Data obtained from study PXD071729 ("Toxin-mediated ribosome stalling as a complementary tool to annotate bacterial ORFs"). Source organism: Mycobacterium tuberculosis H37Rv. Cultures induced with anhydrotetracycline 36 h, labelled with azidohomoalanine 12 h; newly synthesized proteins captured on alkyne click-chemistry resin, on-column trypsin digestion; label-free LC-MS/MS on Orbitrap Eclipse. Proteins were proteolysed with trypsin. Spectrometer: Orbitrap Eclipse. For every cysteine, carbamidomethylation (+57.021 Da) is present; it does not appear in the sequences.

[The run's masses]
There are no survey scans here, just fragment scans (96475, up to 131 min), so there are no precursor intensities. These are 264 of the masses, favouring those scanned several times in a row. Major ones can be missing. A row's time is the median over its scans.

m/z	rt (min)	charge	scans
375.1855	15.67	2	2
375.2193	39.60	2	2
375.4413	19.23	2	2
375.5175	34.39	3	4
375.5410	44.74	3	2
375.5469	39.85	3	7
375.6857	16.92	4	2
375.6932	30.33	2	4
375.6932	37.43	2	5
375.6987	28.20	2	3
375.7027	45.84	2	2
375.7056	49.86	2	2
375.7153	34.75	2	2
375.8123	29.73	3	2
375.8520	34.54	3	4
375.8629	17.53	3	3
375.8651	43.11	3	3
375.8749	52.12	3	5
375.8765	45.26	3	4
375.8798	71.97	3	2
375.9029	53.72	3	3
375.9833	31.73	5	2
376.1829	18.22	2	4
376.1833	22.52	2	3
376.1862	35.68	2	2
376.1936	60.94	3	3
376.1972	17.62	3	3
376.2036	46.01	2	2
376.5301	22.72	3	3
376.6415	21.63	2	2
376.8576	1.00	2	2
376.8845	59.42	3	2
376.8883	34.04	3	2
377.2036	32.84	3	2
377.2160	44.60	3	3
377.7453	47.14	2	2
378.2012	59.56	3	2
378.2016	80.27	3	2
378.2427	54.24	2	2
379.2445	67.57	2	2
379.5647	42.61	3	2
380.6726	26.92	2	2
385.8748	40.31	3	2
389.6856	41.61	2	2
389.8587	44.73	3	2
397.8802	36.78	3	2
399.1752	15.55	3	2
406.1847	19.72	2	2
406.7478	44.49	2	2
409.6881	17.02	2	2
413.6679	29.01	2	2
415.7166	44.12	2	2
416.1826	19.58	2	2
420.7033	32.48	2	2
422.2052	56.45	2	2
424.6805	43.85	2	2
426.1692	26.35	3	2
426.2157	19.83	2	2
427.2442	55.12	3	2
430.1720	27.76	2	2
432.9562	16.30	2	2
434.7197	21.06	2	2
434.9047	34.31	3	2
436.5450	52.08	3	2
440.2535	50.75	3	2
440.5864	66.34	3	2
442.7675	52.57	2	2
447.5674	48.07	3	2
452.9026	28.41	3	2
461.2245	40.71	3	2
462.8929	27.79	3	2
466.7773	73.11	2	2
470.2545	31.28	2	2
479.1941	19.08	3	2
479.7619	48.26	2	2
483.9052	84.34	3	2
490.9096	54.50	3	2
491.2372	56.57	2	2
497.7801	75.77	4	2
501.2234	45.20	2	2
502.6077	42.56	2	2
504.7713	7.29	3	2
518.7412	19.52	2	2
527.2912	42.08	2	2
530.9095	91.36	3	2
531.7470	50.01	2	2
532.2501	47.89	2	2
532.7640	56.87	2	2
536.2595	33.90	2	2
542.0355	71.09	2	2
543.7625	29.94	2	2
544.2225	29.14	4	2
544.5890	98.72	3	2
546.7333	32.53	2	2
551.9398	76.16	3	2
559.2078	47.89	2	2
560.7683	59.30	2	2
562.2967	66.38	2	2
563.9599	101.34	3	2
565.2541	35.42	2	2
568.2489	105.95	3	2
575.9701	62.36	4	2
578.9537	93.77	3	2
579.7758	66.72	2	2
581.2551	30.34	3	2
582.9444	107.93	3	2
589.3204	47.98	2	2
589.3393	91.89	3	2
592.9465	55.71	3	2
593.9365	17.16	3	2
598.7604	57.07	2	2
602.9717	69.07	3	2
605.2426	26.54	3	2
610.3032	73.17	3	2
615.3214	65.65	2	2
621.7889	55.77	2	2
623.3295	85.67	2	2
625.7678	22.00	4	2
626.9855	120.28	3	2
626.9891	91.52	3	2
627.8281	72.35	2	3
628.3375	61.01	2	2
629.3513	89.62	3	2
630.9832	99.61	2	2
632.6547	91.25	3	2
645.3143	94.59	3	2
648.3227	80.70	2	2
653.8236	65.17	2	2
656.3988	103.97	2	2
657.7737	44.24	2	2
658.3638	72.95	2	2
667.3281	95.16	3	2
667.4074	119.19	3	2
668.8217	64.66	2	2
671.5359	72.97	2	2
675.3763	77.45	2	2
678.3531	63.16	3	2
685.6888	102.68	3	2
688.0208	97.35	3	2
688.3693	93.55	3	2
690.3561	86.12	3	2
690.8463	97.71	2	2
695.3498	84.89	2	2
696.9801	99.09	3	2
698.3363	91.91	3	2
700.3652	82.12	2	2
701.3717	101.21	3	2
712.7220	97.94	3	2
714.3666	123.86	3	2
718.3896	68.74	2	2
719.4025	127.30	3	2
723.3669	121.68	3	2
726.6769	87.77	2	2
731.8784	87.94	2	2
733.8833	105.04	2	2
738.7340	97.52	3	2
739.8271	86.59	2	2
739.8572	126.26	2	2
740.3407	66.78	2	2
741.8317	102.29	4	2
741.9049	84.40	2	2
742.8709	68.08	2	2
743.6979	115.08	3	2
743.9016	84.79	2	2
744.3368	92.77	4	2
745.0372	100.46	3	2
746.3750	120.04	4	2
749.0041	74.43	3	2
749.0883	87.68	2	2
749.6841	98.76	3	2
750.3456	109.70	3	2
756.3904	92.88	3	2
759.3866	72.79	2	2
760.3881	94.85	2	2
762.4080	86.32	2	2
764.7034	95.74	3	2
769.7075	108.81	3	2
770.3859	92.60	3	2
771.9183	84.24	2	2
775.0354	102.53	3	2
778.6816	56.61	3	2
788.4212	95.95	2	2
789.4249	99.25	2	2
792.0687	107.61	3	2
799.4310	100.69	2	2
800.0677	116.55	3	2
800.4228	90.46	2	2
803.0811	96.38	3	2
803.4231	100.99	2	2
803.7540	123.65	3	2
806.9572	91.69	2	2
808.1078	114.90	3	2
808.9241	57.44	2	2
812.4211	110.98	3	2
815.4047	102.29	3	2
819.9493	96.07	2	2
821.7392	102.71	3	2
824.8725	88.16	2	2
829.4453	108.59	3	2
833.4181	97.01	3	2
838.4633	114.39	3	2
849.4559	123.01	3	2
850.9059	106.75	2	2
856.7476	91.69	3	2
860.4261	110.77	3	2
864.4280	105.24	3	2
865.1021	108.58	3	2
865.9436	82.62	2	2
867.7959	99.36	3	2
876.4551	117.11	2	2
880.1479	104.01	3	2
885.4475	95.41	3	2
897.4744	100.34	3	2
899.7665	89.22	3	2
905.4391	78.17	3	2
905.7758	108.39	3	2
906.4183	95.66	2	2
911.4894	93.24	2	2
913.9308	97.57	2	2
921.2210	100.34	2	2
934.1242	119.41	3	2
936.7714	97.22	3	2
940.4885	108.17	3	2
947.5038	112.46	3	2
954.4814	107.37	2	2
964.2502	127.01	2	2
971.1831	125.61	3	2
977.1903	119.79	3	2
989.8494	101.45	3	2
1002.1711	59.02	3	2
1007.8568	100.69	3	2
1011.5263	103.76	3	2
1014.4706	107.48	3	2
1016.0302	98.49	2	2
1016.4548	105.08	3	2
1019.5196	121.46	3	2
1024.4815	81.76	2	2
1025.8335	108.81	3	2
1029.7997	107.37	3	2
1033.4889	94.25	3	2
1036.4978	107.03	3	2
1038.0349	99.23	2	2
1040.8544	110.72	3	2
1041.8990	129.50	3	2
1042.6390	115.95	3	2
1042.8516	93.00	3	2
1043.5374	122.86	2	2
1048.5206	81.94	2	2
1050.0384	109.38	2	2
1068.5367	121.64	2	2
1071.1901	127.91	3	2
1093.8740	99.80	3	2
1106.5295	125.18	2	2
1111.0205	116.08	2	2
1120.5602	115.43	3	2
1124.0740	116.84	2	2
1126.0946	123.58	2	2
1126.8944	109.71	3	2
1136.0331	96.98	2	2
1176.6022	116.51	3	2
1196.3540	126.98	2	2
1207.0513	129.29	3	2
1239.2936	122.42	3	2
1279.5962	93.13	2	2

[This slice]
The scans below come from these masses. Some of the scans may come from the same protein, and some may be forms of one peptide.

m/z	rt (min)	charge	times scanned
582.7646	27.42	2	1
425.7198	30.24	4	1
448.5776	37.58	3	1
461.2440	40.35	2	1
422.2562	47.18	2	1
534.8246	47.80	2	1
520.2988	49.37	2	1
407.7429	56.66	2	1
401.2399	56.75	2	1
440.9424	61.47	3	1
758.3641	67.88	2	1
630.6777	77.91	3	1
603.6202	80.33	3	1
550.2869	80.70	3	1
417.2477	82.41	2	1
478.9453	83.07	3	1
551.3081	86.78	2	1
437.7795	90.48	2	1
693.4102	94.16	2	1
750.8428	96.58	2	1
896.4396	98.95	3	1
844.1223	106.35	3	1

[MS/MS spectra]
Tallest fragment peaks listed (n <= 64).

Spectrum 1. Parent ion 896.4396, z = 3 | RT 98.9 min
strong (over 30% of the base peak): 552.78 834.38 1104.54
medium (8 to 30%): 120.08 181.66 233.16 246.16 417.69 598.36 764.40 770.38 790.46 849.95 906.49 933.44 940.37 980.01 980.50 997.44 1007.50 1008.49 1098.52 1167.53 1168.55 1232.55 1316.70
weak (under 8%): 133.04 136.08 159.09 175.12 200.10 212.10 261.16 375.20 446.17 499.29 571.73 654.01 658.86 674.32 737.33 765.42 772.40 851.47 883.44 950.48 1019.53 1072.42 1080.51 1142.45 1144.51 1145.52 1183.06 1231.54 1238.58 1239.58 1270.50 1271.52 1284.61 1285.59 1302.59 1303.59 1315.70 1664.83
Top hit: VFAGTDACVTPVLAWSEAANNDHLK isolated at M+1
ID confidence: 60%
Lower-ranked matches: none found
Source protein: Alpha-methylacyl-CoA racemase (far, I6Y8Y0), if the peptide is right
Matched peaks: {"120.08": "immonium F", "133.04": "immonium C(cam)", "159.09": "immonium W", "375.20": "b4", "883.44": "y16^2+", "1080.51": "y10-H2O", "1098.52": "y10", "1284.61": "y11", "1285.59": "y24-NH3^2+", "1664.83": "y15"}

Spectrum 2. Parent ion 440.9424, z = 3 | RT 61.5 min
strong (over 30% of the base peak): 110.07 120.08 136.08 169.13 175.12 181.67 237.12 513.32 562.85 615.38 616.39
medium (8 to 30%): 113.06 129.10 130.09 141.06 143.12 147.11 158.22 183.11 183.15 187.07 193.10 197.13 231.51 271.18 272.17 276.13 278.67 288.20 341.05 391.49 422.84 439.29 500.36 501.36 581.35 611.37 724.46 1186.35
Top hit: VPVTVQVGRPLR
ID confidence: 99%
Lower-ranked matches: none found
Source protein: Possible acyltransferase (Rv3815c, O07808)
Matched peaks: {"169.13": "a2", "175.12": "y1", "197.13": "b2", "271.18": "y4^2+", "288.20": "y2", "513.32": "y9^2+", "562.85": "y10^2+", "581.35": "y5-NH3", "611.37": "y11^2+"}

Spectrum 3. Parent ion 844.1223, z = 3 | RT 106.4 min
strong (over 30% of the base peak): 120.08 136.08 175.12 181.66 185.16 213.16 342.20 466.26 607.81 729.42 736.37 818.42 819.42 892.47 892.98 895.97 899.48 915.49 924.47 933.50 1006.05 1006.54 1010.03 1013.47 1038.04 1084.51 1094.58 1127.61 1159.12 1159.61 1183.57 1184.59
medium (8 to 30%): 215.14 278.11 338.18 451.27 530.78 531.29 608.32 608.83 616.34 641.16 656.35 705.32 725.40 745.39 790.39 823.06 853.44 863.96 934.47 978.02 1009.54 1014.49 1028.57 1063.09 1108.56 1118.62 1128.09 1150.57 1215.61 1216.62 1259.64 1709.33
Top hit: VIELGGIGPGPHAGM[+15.9949]VLADLGADVVR isolated at M+1
ID confidence: 90%
Lower-ranked matches: none found
Source protein: Alpha-methylacyl-CoA racemase (far, I6Y8Y0)
Matched peaks: {"175.12": "y1", "185.16": "a2", "213.16": "b2", "342.20": "b3", "616.34": "y6", "729.42": "y7", "863.96": "y18-CH4SO^2+", "892.47": "y19-CH4SO^2+", "892.98": "y19-CH4SO^2+ iso1", "895.97": "y18^2+", "915.49": "y9", "924.47": "y19^2+", "1006.05": "y22-CH4SO^2+", "1009.54": "y21^2+", "1028.57": "y10", "1038.04": "y22^2+", "1094.58": "y23^2+", "1127.61": "b12", "1150.57": "y24-NH3^2+", "1159.12": "y24^2+"}

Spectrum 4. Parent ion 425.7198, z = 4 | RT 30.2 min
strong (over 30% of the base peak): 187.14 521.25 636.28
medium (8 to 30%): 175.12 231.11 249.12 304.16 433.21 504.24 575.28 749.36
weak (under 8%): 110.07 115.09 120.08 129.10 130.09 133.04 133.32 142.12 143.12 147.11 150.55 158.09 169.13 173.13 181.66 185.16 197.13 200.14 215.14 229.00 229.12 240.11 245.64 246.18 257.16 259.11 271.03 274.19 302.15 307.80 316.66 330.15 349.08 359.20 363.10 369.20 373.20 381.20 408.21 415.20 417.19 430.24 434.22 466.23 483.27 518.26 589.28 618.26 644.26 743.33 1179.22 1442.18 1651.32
Top hit: SRHHNIVIVCDHGR
ID confidence: 90%
Lower-ranked matches: none found
Source protein: Possible phage PhiRv1 protein (Rv1585c, O06605)
Matched peaks: {"110.07": "immonium H", "133.04": "immonium C(cam)", "158.09": "y1-NH3", "175.12": "y1", "316.66": "b5^2+", "369.20": "y3", "373.20": "b6^2+", "381.20": "b3", "518.26": "b4", "644.26": "y5", "743.33": "y6"}

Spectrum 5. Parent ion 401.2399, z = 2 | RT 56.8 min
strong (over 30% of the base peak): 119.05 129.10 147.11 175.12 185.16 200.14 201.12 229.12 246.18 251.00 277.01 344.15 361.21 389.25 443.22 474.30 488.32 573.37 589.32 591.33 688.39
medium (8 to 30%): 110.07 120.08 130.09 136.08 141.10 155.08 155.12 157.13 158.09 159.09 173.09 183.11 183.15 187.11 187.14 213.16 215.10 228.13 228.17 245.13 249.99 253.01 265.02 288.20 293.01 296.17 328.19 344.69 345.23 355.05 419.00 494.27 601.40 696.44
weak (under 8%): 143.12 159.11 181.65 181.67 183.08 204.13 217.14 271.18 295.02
Top hit: IVDLDVK
ID confidence: 99%
Lower-ranked matches: none found
Source protein: Alpha-methylacyl-CoA racemase (far, I6Y8Y0)
Matched peaks: {"129.10": "y1-H2O", "130.09": "y1-NH3", "147.11": "y1", "185.16": "a2", "213.16": "b2", "228.17": "y2-H2O", "246.18": "y2", "328.19": "b3", "344.15": "int. DLD", "344.69": "y6^2+", "361.21": "y3", "443.22": "int. VDLD", "474.30": "y4", "589.32": "y5", "688.39": "y6"}

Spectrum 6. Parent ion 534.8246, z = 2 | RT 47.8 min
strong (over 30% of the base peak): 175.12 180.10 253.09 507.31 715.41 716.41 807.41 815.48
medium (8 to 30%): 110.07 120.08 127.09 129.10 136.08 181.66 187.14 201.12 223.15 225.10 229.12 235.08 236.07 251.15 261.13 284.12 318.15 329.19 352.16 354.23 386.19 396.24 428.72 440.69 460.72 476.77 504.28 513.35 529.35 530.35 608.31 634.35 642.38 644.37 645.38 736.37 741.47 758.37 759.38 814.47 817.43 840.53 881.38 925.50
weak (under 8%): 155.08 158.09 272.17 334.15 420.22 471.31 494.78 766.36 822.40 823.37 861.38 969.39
Top hit: VEVVEPLRK
ID confidence: 90%
Lower-ranked matches: none found
Source protein: Conserved protein (Rv3169, O53319)
Matched peaks: {"129.10": "y1-H2O", "201.12": "a2", "229.12": "b2", "476.77": "y8-NH3^2+", "513.35": "y4", "741.47": "y6", "840.53": "y7"}
Further peaks fit a co-eluting peptide: DHVADQILR (2+, m/z 533.79): y1 175.12, b2 253.09, b3 352.16, y4 529.35, y5 644.37, y6 715.41, y7 814.47

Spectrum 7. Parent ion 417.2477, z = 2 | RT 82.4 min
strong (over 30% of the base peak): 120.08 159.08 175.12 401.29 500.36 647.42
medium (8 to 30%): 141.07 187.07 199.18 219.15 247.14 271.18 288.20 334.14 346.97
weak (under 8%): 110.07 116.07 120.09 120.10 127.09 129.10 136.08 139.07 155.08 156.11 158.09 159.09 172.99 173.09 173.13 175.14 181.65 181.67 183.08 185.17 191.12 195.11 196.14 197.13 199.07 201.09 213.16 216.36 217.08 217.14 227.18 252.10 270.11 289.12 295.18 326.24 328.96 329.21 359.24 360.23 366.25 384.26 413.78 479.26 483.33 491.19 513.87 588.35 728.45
Top hit: DAFVLIR
ID confidence: 99%
Lower-ranked matches: none found
Source protein: Conserved protein (Rv3169, O53319)
Matched peaks: {"120.08": "immonium F", "158.09": "y1-NH3", "159.08": "a2", "175.12": "y1", "185.17": "int. VL-CO", "187.07": "b2", "199.18": "int. LI-CO", "213.16": "int. VL", "219.15": "int. FV-CO", "227.18": "int. LI", "247.14": "int. FV", "271.18": "y2-NH3", "288.20": "y2", "326.24": "int. VLI", "334.14": "b3", "360.23": "int. FVL", "384.26": "y3-NH3", "401.29": "y3", "483.33": "y4-NH3", "500.36": "y4", "647.42": "y5"}

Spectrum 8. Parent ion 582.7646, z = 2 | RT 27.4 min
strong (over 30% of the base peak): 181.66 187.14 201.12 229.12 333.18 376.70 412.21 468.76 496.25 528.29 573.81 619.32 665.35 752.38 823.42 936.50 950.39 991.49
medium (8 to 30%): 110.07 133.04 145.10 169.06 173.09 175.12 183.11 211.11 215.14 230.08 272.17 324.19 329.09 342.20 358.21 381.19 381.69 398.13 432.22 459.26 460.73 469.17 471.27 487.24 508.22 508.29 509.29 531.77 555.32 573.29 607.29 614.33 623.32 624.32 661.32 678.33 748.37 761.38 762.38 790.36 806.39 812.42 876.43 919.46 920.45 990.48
Top hit: TLCESDTPNK
ID confidence: 90%
Lower-ranked matches: none found
Source protein: Possible phage PhiRv1 protein (Rv1585c, O06605)
Matched peaks: {"133.04": "immonium C(cam)", "187.14": "a2", "215.14": "b2", "358.21": "y3", "459.26": "y4", "661.32": "y6", "790.36": "y7", "950.39": "y8"}
Further peaks fit a co-eluting peptide: EVLASHGAQPR (2+, m/z 582.81): y1 175.12, b2 229.12, y2 272.17, b3 342.20, y4 471.27, y5 528.29, y6 665.35, y7 752.38, y8 823.42, y9 936.50

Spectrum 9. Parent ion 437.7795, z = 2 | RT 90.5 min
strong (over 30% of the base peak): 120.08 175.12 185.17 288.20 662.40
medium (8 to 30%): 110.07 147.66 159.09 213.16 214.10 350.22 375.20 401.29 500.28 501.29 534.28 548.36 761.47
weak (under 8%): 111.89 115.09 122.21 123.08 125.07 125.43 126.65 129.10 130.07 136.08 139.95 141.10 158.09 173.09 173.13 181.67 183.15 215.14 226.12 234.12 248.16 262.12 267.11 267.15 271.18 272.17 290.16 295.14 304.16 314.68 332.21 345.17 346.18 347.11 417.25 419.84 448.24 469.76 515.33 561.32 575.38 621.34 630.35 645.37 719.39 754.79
Top hit: LVNFLIR
ID confidence: 99%
Lower-ranked matches: none found
Source protein: Possible acyltransferase (Rv3815c, O07808)
Matched peaks: {"120.08": "immonium F", "158.09": "y1-NH3", "175.12": "y1", "185.17": "a2", "213.16": "b2", "234.12": "int. NF-CO", "262.12": "int. NF", "271.18": "y2-NH3", "288.20": "y2", "375.20": "int. NFL", "401.29": "y3", "548.36": "y4", "645.37": "y5-NH3", "662.40": "y5", "761.47": "y6"}

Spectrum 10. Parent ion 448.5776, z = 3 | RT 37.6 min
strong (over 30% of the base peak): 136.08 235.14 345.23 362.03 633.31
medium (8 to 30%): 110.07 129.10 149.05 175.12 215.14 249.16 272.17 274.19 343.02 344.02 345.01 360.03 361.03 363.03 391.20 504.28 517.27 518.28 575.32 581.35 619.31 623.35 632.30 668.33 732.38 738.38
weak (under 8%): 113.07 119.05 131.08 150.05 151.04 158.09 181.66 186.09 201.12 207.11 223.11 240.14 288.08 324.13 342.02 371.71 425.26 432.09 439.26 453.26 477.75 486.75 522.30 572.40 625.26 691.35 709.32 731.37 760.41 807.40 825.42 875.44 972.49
Top hit: IEKPDHTYLAR isolated at M+1
ID confidence: 90%
Lower-ranked matches: none found
Source protein: Uncharacterized protein Rv1501 (Rv1501, P9WI91)
Matched peaks: {"110.07": "immonium H", "136.08": "immonium Y", "158.09": "y1-NH3", "175.12": "y1", "215.14": "a2", "477.75": "y8-H2O^2+", "486.75": "y8^2+", "522.30": "y4", "623.35": "y5", "760.41": "y6", "875.44": "y7", "972.49": "y8"}

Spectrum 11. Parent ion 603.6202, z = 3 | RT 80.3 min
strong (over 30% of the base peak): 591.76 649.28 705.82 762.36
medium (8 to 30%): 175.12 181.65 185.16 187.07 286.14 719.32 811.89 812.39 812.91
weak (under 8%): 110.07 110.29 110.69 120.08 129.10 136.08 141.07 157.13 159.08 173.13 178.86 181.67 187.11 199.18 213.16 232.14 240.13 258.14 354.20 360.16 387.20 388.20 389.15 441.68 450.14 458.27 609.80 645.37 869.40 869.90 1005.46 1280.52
Top hit: ADVLLDCFRPGTCER
ID confidence: 99%
Lower-ranked matches: none found
Source protein: Alpha-methylacyl-CoA racemase (far, I6Y8Y0)
Matched peaks: {"120.08": "immonium F", "159.08": "a2", "175.12": "y1", "185.16": "int. VL-CO", "187.07": "b2", "213.16": "int. VL", "258.14": "a3", "286.14": "b3", "360.16": "y6^2+", "389.15": "int. LDC", "591.76": "y9^2+", "649.28": "y10^2+", "705.82": "y11^2+", "719.32": "y6", "762.36": "y12^2+", "811.89": "y13^2+", "812.39": "y13^2+ iso1", "869.40": "y14^2+", "869.90": "y14^2+ iso1", "1005.46": "y8-NH3", "1280.52": "y10-NH3"}

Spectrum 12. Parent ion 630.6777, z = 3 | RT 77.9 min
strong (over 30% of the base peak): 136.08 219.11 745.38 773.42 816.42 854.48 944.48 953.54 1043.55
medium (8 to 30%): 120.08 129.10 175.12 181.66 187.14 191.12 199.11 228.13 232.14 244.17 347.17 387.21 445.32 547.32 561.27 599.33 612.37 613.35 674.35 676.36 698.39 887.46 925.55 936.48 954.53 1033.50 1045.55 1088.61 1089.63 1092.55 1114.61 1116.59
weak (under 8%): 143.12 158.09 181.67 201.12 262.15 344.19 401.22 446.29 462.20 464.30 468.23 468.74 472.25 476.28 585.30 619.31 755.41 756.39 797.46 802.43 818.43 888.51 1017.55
Top hit: LREGELVGVYPEATISR isolated at M+1
ID confidence: 99%
Lower-ranked matches: none found
Source protein: Possible acyltransferase (Rv3815c, O07808)
Matched peaks: {"136.08": "immonium Y", "158.09": "y1-NH3", "175.12": "y1", "191.12": "b3-H2O^2+", "262.15": "y2", "387.21": "y7^2+", "468.74": "y8^2+", "476.28": "y4", "547.32": "y5", "585.30": "b5", "676.36": "y6", "698.39": "b6", "755.41": "y7-H2O", "756.39": "y7-NH3", "773.42": "y7", "797.46": "b7", "854.48": "b8", "925.55": "a9", "936.48": "y8", "953.54": "b9", "1017.55": "y9-H2O"}

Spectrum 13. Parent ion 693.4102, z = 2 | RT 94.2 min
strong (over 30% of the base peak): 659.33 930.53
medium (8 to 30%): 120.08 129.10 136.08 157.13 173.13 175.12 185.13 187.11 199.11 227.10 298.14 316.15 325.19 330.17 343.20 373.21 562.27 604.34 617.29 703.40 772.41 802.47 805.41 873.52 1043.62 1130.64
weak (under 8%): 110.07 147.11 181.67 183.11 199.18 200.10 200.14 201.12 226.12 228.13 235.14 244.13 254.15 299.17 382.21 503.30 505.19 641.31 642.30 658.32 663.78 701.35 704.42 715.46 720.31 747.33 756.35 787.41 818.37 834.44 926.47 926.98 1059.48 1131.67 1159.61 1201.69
Top hit: ALASIGAVVTSQLR
ID confidence: 99%
Lower-ranked matches: none found
Source protein: Possible transcriptional regulatory protein (Possibly TetR/AcrR-family) (Rv0328, O07252)
Matched peaks: {"157.13": "a2", "175.12": "y1", "185.13": "b2", "228.13": "int. GAV", "325.19": "b4-H2O", "343.20": "b4", "503.30": "y4", "604.34": "y5", "703.40": "y6", "802.47": "y7", "873.52": "y8", "930.53": "y9", "1043.62": "y10", "1130.64": "y11", "1201.69": "y12"}

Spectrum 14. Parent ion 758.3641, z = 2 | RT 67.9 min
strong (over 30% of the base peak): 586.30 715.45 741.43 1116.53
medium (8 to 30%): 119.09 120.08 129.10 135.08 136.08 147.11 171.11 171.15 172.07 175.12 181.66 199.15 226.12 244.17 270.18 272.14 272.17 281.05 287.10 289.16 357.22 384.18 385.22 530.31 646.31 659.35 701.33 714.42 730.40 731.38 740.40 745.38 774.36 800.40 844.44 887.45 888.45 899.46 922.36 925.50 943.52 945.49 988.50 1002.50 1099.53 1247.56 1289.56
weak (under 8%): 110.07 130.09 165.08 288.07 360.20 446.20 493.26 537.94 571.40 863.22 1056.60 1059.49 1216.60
Top hit: NGDLQTLCENVPR
ID confidence: 99%
Lower-ranked matches: none found
Source protein: Possible phage PhiRv1 protein (Rv1585c, O06605)
Matched peaks: {"172.07": "b2", "175.12": "y1", "272.17": "y2", "287.10": "b3", "701.33": "y12^2+", "774.36": "y6", "887.45": "y7", "888.45": "y7 iso1", "988.50": "y8", "1099.53": "y9-NH3", "1116.53": "y9"}

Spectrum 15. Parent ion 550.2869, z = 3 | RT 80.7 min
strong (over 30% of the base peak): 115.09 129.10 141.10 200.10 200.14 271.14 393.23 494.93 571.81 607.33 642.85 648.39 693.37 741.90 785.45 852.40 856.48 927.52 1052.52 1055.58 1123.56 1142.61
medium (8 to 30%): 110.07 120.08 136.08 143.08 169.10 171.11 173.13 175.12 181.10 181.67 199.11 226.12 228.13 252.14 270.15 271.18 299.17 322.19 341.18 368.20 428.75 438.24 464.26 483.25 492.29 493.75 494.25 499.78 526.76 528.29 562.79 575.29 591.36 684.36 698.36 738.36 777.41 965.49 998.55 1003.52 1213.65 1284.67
Top hit: AAGVNIASINYHFGSK
ID confidence: 99%
Lower-ranked matches: none found
Source protein: Possible transcriptional regulatory protein (Possibly TetR/AcrR-family) (Rv0328, O07252)
Matched peaks: {"110.07": "immonium H", "115.09": "a2", "120.08": "immonium F", "129.10": "y1-H2O", "136.08": "immonium Y", "143.08": "b2", "200.10": "b3", "228.13": "int. AGV", "271.14": "int. GVN", "271.18": "a4", "299.17": "b4", "438.24": "y4", "483.25": "y8^2+", "526.76": "y9^2+", "575.29": "y5", "684.36": "b8", "738.36": "y6", "852.40": "y7", "965.49": "y8", "1052.52": "y9", "1123.56": "y10"}

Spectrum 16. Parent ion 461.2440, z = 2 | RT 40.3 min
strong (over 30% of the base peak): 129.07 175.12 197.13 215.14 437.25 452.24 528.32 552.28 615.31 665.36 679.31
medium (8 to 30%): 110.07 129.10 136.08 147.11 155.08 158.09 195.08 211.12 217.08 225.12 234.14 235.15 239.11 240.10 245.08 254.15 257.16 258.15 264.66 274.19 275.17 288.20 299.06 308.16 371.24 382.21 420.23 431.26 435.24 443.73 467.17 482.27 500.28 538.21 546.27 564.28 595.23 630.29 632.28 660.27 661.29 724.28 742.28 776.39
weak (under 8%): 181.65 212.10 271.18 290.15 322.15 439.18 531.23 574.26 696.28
Top hit: QQIDYVR
ID confidence: 99%
Lower-ranked matches: none found
Source protein: Uncharacterized protein Rv1501 (Rv1501, P9WI91)
Matched peaks: {"136.08": "immonium Y", "158.09": "y1-NH3", "175.12": "y1", "239.11": "b2-H2O", "240.10": "b2-NH3", "257.16": "y2-NH3", "274.19": "y2", "420.23": "y3-NH3", "437.25": "y3", "452.24": "prec-H2O^2+", "552.28": "y4", "630.29": "b5-H2O", "665.36": "y5", "776.39": "y6-NH3"}

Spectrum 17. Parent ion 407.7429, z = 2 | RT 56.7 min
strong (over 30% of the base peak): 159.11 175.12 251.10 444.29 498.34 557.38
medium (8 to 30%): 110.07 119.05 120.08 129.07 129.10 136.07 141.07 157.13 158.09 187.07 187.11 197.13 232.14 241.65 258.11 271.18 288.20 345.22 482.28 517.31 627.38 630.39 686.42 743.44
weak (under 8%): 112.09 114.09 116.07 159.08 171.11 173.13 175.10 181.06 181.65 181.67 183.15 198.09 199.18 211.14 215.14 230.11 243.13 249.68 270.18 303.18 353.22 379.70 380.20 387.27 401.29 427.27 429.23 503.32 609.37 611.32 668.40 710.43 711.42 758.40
Top hit: AGELGVLR
ID confidence: 99%
Lower-ranked matches: none found
Source protein: Uncharacterized protein Rv1501 (Rv1501, P9WI91)
Matched peaks: {"112.09": "immonium R-NH3", "129.07": "b2", "158.09": "y1-NH3", "159.08": "int. GE-CO", "171.11": "int. LG", "175.12": "y1", "187.07": "int. GE", "215.14": "int. EL-CO", "230.11": "a3", "243.13": "int. EL", "258.11": "b3", "270.18": "int. LGV", "271.18": "y2-NH3", "288.20": "y2", "387.27": "y3", "427.27": "y4-NH3", "444.29": "y4", "557.38": "y5", "668.40": "y6-H2O", "686.42": "y6", "743.44": "y7"}
Further peaks fit a co-eluting peptide: NM[+15.9949]TVFEHLGR (3+, m/z 407.20): y2 232.14, y3 345.22, y4 482.28, y5 611.32, y6 758.40

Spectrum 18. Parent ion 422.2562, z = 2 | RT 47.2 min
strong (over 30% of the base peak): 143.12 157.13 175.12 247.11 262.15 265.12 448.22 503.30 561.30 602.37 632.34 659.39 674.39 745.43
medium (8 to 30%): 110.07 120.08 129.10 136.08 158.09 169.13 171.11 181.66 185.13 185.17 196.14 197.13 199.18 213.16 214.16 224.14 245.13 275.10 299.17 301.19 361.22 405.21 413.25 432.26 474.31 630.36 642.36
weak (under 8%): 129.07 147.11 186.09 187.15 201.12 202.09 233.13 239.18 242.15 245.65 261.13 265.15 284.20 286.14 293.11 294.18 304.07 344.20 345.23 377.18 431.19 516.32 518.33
Top hit: ALGQIVSR
ID confidence: 99%
Lower-ranked matches: none found
Source protein: Possible exported protein (Rv1761c, O06796)
Matched peaks: {"157.13": "a2", "158.09": "y1-NH3", "175.12": "y1", "185.13": "b2", "214.16": "a3", "224.14": "b3-H2O", "242.15": "b3", "245.13": "y2-NH3", "262.15": "y2", "299.17": "int. LGQ", "344.20": "y3-NH3", "361.22": "y3", "413.25": "prec-H2O^2+", "474.31": "y4", "602.37": "y5", "642.36": "y6-NH3", "659.39": "y6"}

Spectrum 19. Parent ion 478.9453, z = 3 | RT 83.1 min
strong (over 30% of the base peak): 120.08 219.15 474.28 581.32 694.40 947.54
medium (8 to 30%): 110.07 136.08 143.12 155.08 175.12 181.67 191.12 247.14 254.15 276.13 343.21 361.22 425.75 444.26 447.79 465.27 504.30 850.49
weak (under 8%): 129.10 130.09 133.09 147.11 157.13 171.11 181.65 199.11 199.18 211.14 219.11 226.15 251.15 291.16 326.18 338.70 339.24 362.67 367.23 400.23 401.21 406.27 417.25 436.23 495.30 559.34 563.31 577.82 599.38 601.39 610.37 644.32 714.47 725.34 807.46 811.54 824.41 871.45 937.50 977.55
Top hit: VFAGLPGVIHTPAR
ID confidence: 99%
Lower-ranked matches: none found
Source protein: Possible exported protein (Rv1761c, O06796)
Matched peaks: {"110.07": "immonium H", "120.08": "immonium F", "143.12": "int. GL-CO", "155.08": "int. PG", "171.11": "int. GL", "175.12": "y1", "191.12": "int. FA-CO", "199.11": "int. TP", "211.14": "int. LP", "219.11": "int. FA", "219.15": "a2", "247.14": "b2", "251.15": "int. IH", "254.15": "int. PGV", "276.13": "int. FAG", "291.16": "y5^2+", "326.18": "y3-NH3", "338.70": "y6-H2O^2+", "343.21": "y3", "425.75": "y8^2+", "444.26": "y4", "465.27": "y9-H2O^2+", "474.28": "y9^2+", "504.30": "int. PGVIH", "563.31": "y5-H2O", "581.32": "y5", "694.40": "y6", "850.49": "y8", "947.54": "y9"}

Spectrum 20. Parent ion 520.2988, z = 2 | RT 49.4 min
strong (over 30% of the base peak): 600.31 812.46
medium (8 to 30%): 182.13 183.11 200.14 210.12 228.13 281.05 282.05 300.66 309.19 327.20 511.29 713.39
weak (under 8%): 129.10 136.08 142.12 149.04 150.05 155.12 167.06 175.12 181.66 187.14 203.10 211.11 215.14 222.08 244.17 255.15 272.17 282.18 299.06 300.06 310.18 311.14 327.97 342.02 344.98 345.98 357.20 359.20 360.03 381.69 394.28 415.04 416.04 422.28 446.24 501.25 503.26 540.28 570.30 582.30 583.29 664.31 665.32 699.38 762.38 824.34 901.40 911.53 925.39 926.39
Top hit: QVVLPGSSPR
ID confidence: 90%
Lower-ranked matches: none found
Matched peaks: {"175.12": "y1", "200.14": "a2", "210.12": "b2-H2O", "211.11": "b2-NH3", "228.13": "b2", "255.15": "y2-NH3", "272.17": "y2", "300.66": "y6^2+", "309.19": "b3-H2O", "310.18": "b3-NH3", "327.20": "b3", "357.20": "y7^2+", "359.20": "y3", "422.28": "b4-H2O", "446.24": "y4", "503.26": "y5", "511.29": "prec-H2O^2+", "582.30": "y6-H2O", "583.29": "y6-NH3", "600.31": "y6", "713.39": "y7", "812.46": "y8", "911.53": "y9"}
Further peaks fit a co-eluting peptide: LTCYYYR (2+, m/z 519.74): b2 215.14, y3 501.25, y4 664.31, y5 824.34, y6 925.39

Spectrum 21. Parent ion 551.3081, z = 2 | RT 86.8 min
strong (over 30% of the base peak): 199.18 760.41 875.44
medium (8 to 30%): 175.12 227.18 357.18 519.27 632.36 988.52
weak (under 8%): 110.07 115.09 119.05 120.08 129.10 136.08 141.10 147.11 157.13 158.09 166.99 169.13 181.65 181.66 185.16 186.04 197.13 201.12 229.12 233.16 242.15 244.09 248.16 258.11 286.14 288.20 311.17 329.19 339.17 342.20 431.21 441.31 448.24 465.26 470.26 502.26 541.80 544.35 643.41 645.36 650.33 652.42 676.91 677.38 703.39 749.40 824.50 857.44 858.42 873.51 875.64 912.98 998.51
Top hit: LLDGALACLR
ID confidence: 99%
Lower-ranked matches: none found
Source protein: Possible transcriptional regulatory protein (Possibly TetR/AcrR-family) (Rv0328, O07252)
Matched peaks: {"158.09": "y1-NH3", "175.12": "y1", "199.18": "a2", "201.12": "int. LD-CO", "227.18": "b2", "229.12": "int. LD", "242.15": "int. GAL", "244.09": "int. DGA", "288.20": "y2", "342.20": "b3", "357.18": "int. LDGA", "431.21": "y3-NH3", "448.24": "y3", "470.26": "b5", "519.27": "y4", "632.36": "y5", "703.39": "y6", "760.41": "y7", "875.44": "y8", "988.52": "y9"}

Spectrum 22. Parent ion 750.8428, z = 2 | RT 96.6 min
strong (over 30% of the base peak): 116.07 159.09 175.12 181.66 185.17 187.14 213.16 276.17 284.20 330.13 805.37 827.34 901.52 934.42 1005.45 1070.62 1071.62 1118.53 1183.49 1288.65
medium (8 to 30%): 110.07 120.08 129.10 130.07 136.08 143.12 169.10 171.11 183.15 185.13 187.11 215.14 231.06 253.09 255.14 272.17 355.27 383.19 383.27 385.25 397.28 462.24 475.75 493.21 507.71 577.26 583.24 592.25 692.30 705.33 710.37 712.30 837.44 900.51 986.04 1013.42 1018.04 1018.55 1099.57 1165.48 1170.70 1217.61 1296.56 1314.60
Top hit: HDPSGFADWSTLAP
ID confidence: 90%
Lower-ranked matches: none found
Source protein: Conserved protein (Rv3169, O53319)
Matched peaks: {"110.07": "immonium H", "116.07": "y1", "120.08": "immonium F", "159.09": "immonium W", "169.10": "y2-H2O", "187.11": "y2", "253.09": "b2", "592.25": "b11-H2O^2+", "712.30": "b7", "827.34": "b8", "1013.42": "b9", "1183.49": "b11-H2O", "1296.56": "b12-H2O"}
Further peaks fit a co-eluting peptide: DDVVGIDSSIILPR (2+, m/z 749.91): y1 175.12, b2 231.06, y2 272.17, b3 330.13, y3 385.25, y8 900.51, y10 1070.62

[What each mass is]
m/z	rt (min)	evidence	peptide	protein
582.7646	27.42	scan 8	TLCESDTPNK	Possible phage PhiRv1 protein (O06605)
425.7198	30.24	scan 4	SRHHNIVIVCDHGR	Possible phage PhiRv1 protein (O06605)
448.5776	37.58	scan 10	IEKPDHTYLAR isolated at M+1	Rv1501
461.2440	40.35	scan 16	QQIDYVR	Rv1501
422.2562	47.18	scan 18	ALGQIVSR	Possible exported protein (O06796)
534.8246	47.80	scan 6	VEVVEPLRK	Conserved protein (O53319)
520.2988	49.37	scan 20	QVVLPGSSPR	-
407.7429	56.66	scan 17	AGELGVLR	Rv1501
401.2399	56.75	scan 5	IVDLDVK	far
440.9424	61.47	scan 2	VPVTVQVGRPLR	Possible acyltransferase (O07808)
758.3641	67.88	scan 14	NGDLQTLCENVPR	Possible phage PhiRv1 protein (O06605)
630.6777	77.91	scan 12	LREGELVGVYPEATISR isolated at M+1	Possible acyltransferase (O07808)
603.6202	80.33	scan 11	ADVLLDCFRPGTCER	far
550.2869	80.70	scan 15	AAGVNIASINYHFGSK	Possible transcriptional regulatory protein (Possibly TetR/AcrR-family) (O07252)
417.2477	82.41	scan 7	DAFVLIR	Conserved protein (O53319)
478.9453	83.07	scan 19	VFAGLPGVIHTPAR	Possible exported protein (O06796)
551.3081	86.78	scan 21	LLDGALACLR	Possible transcriptional regulatory protein (Possibly TetR/AcrR-family) (O07252)
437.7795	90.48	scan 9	LVNFLIR	Possible acyltransferase (O07808)
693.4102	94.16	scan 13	ALASIGAVVTSQLR	Possible transcriptional regulatory protein (Possibly TetR/AcrR-family) (O07252)
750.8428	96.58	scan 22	HDPSGFADWSTLAP	Conserved protein (O53319)
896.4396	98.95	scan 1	VFAGTDACVTPVLAWSEAANNDHLK isolated at M+1 (uncertain)	far, if the peptide is right
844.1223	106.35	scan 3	VIELGGIGPGPHAGM[+15.9949]VLADLGADVVR isolated at M+1	far

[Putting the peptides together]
- Scans 2, 9 and 12: 3 peptides of Possible acyltransferase (Rv3815c, O07808). These scans cover residues 77-83, 106-122 and 169-180 of its 251 residues.
- Scans 3, 5 and 11: 3 peptides of Alpha-methylacyl-CoA racemase (far, I6Y8Y0). These scans cover residues 12-37, 60-66 and 79-93 of its 359 residues. Scan 1 may belong here too.
- Scans 4, 8 and 14: 3 peptides of Possible phage PhiRv1 protein (Rv1585c, O06605). These scans cover residues 2-15, 109-121 and 152-161 of its 171 residues.
- Scans 6, 7 and 22: 3 peptides of Conserved protein (Rv3169, O53319). These scans cover residues 61-67, 95-103 and 361-374 of its 374 residues.
- Scans 10, 16 and 17: 3 peptides of Uncharacterized protein Rv1501 (Rv1501, P9WI91). These scans cover residues 62-69, 166-176 and 222-228 of its 273 residues.
- Scans 13, 15 and 21: 3 peptides of Possible transcriptional regulatory protein (Possibly TetR/AcrR-family) (Rv0328, O07252). These scans cover residues 11-20, 35-50 and 187-200 of its 200 residues.
- Scans 18 and 19: 2 peptides of Possible exported protein (Rv1761c, O06796). These scans cover residues 29-42 and 96-103 of its 127 residues.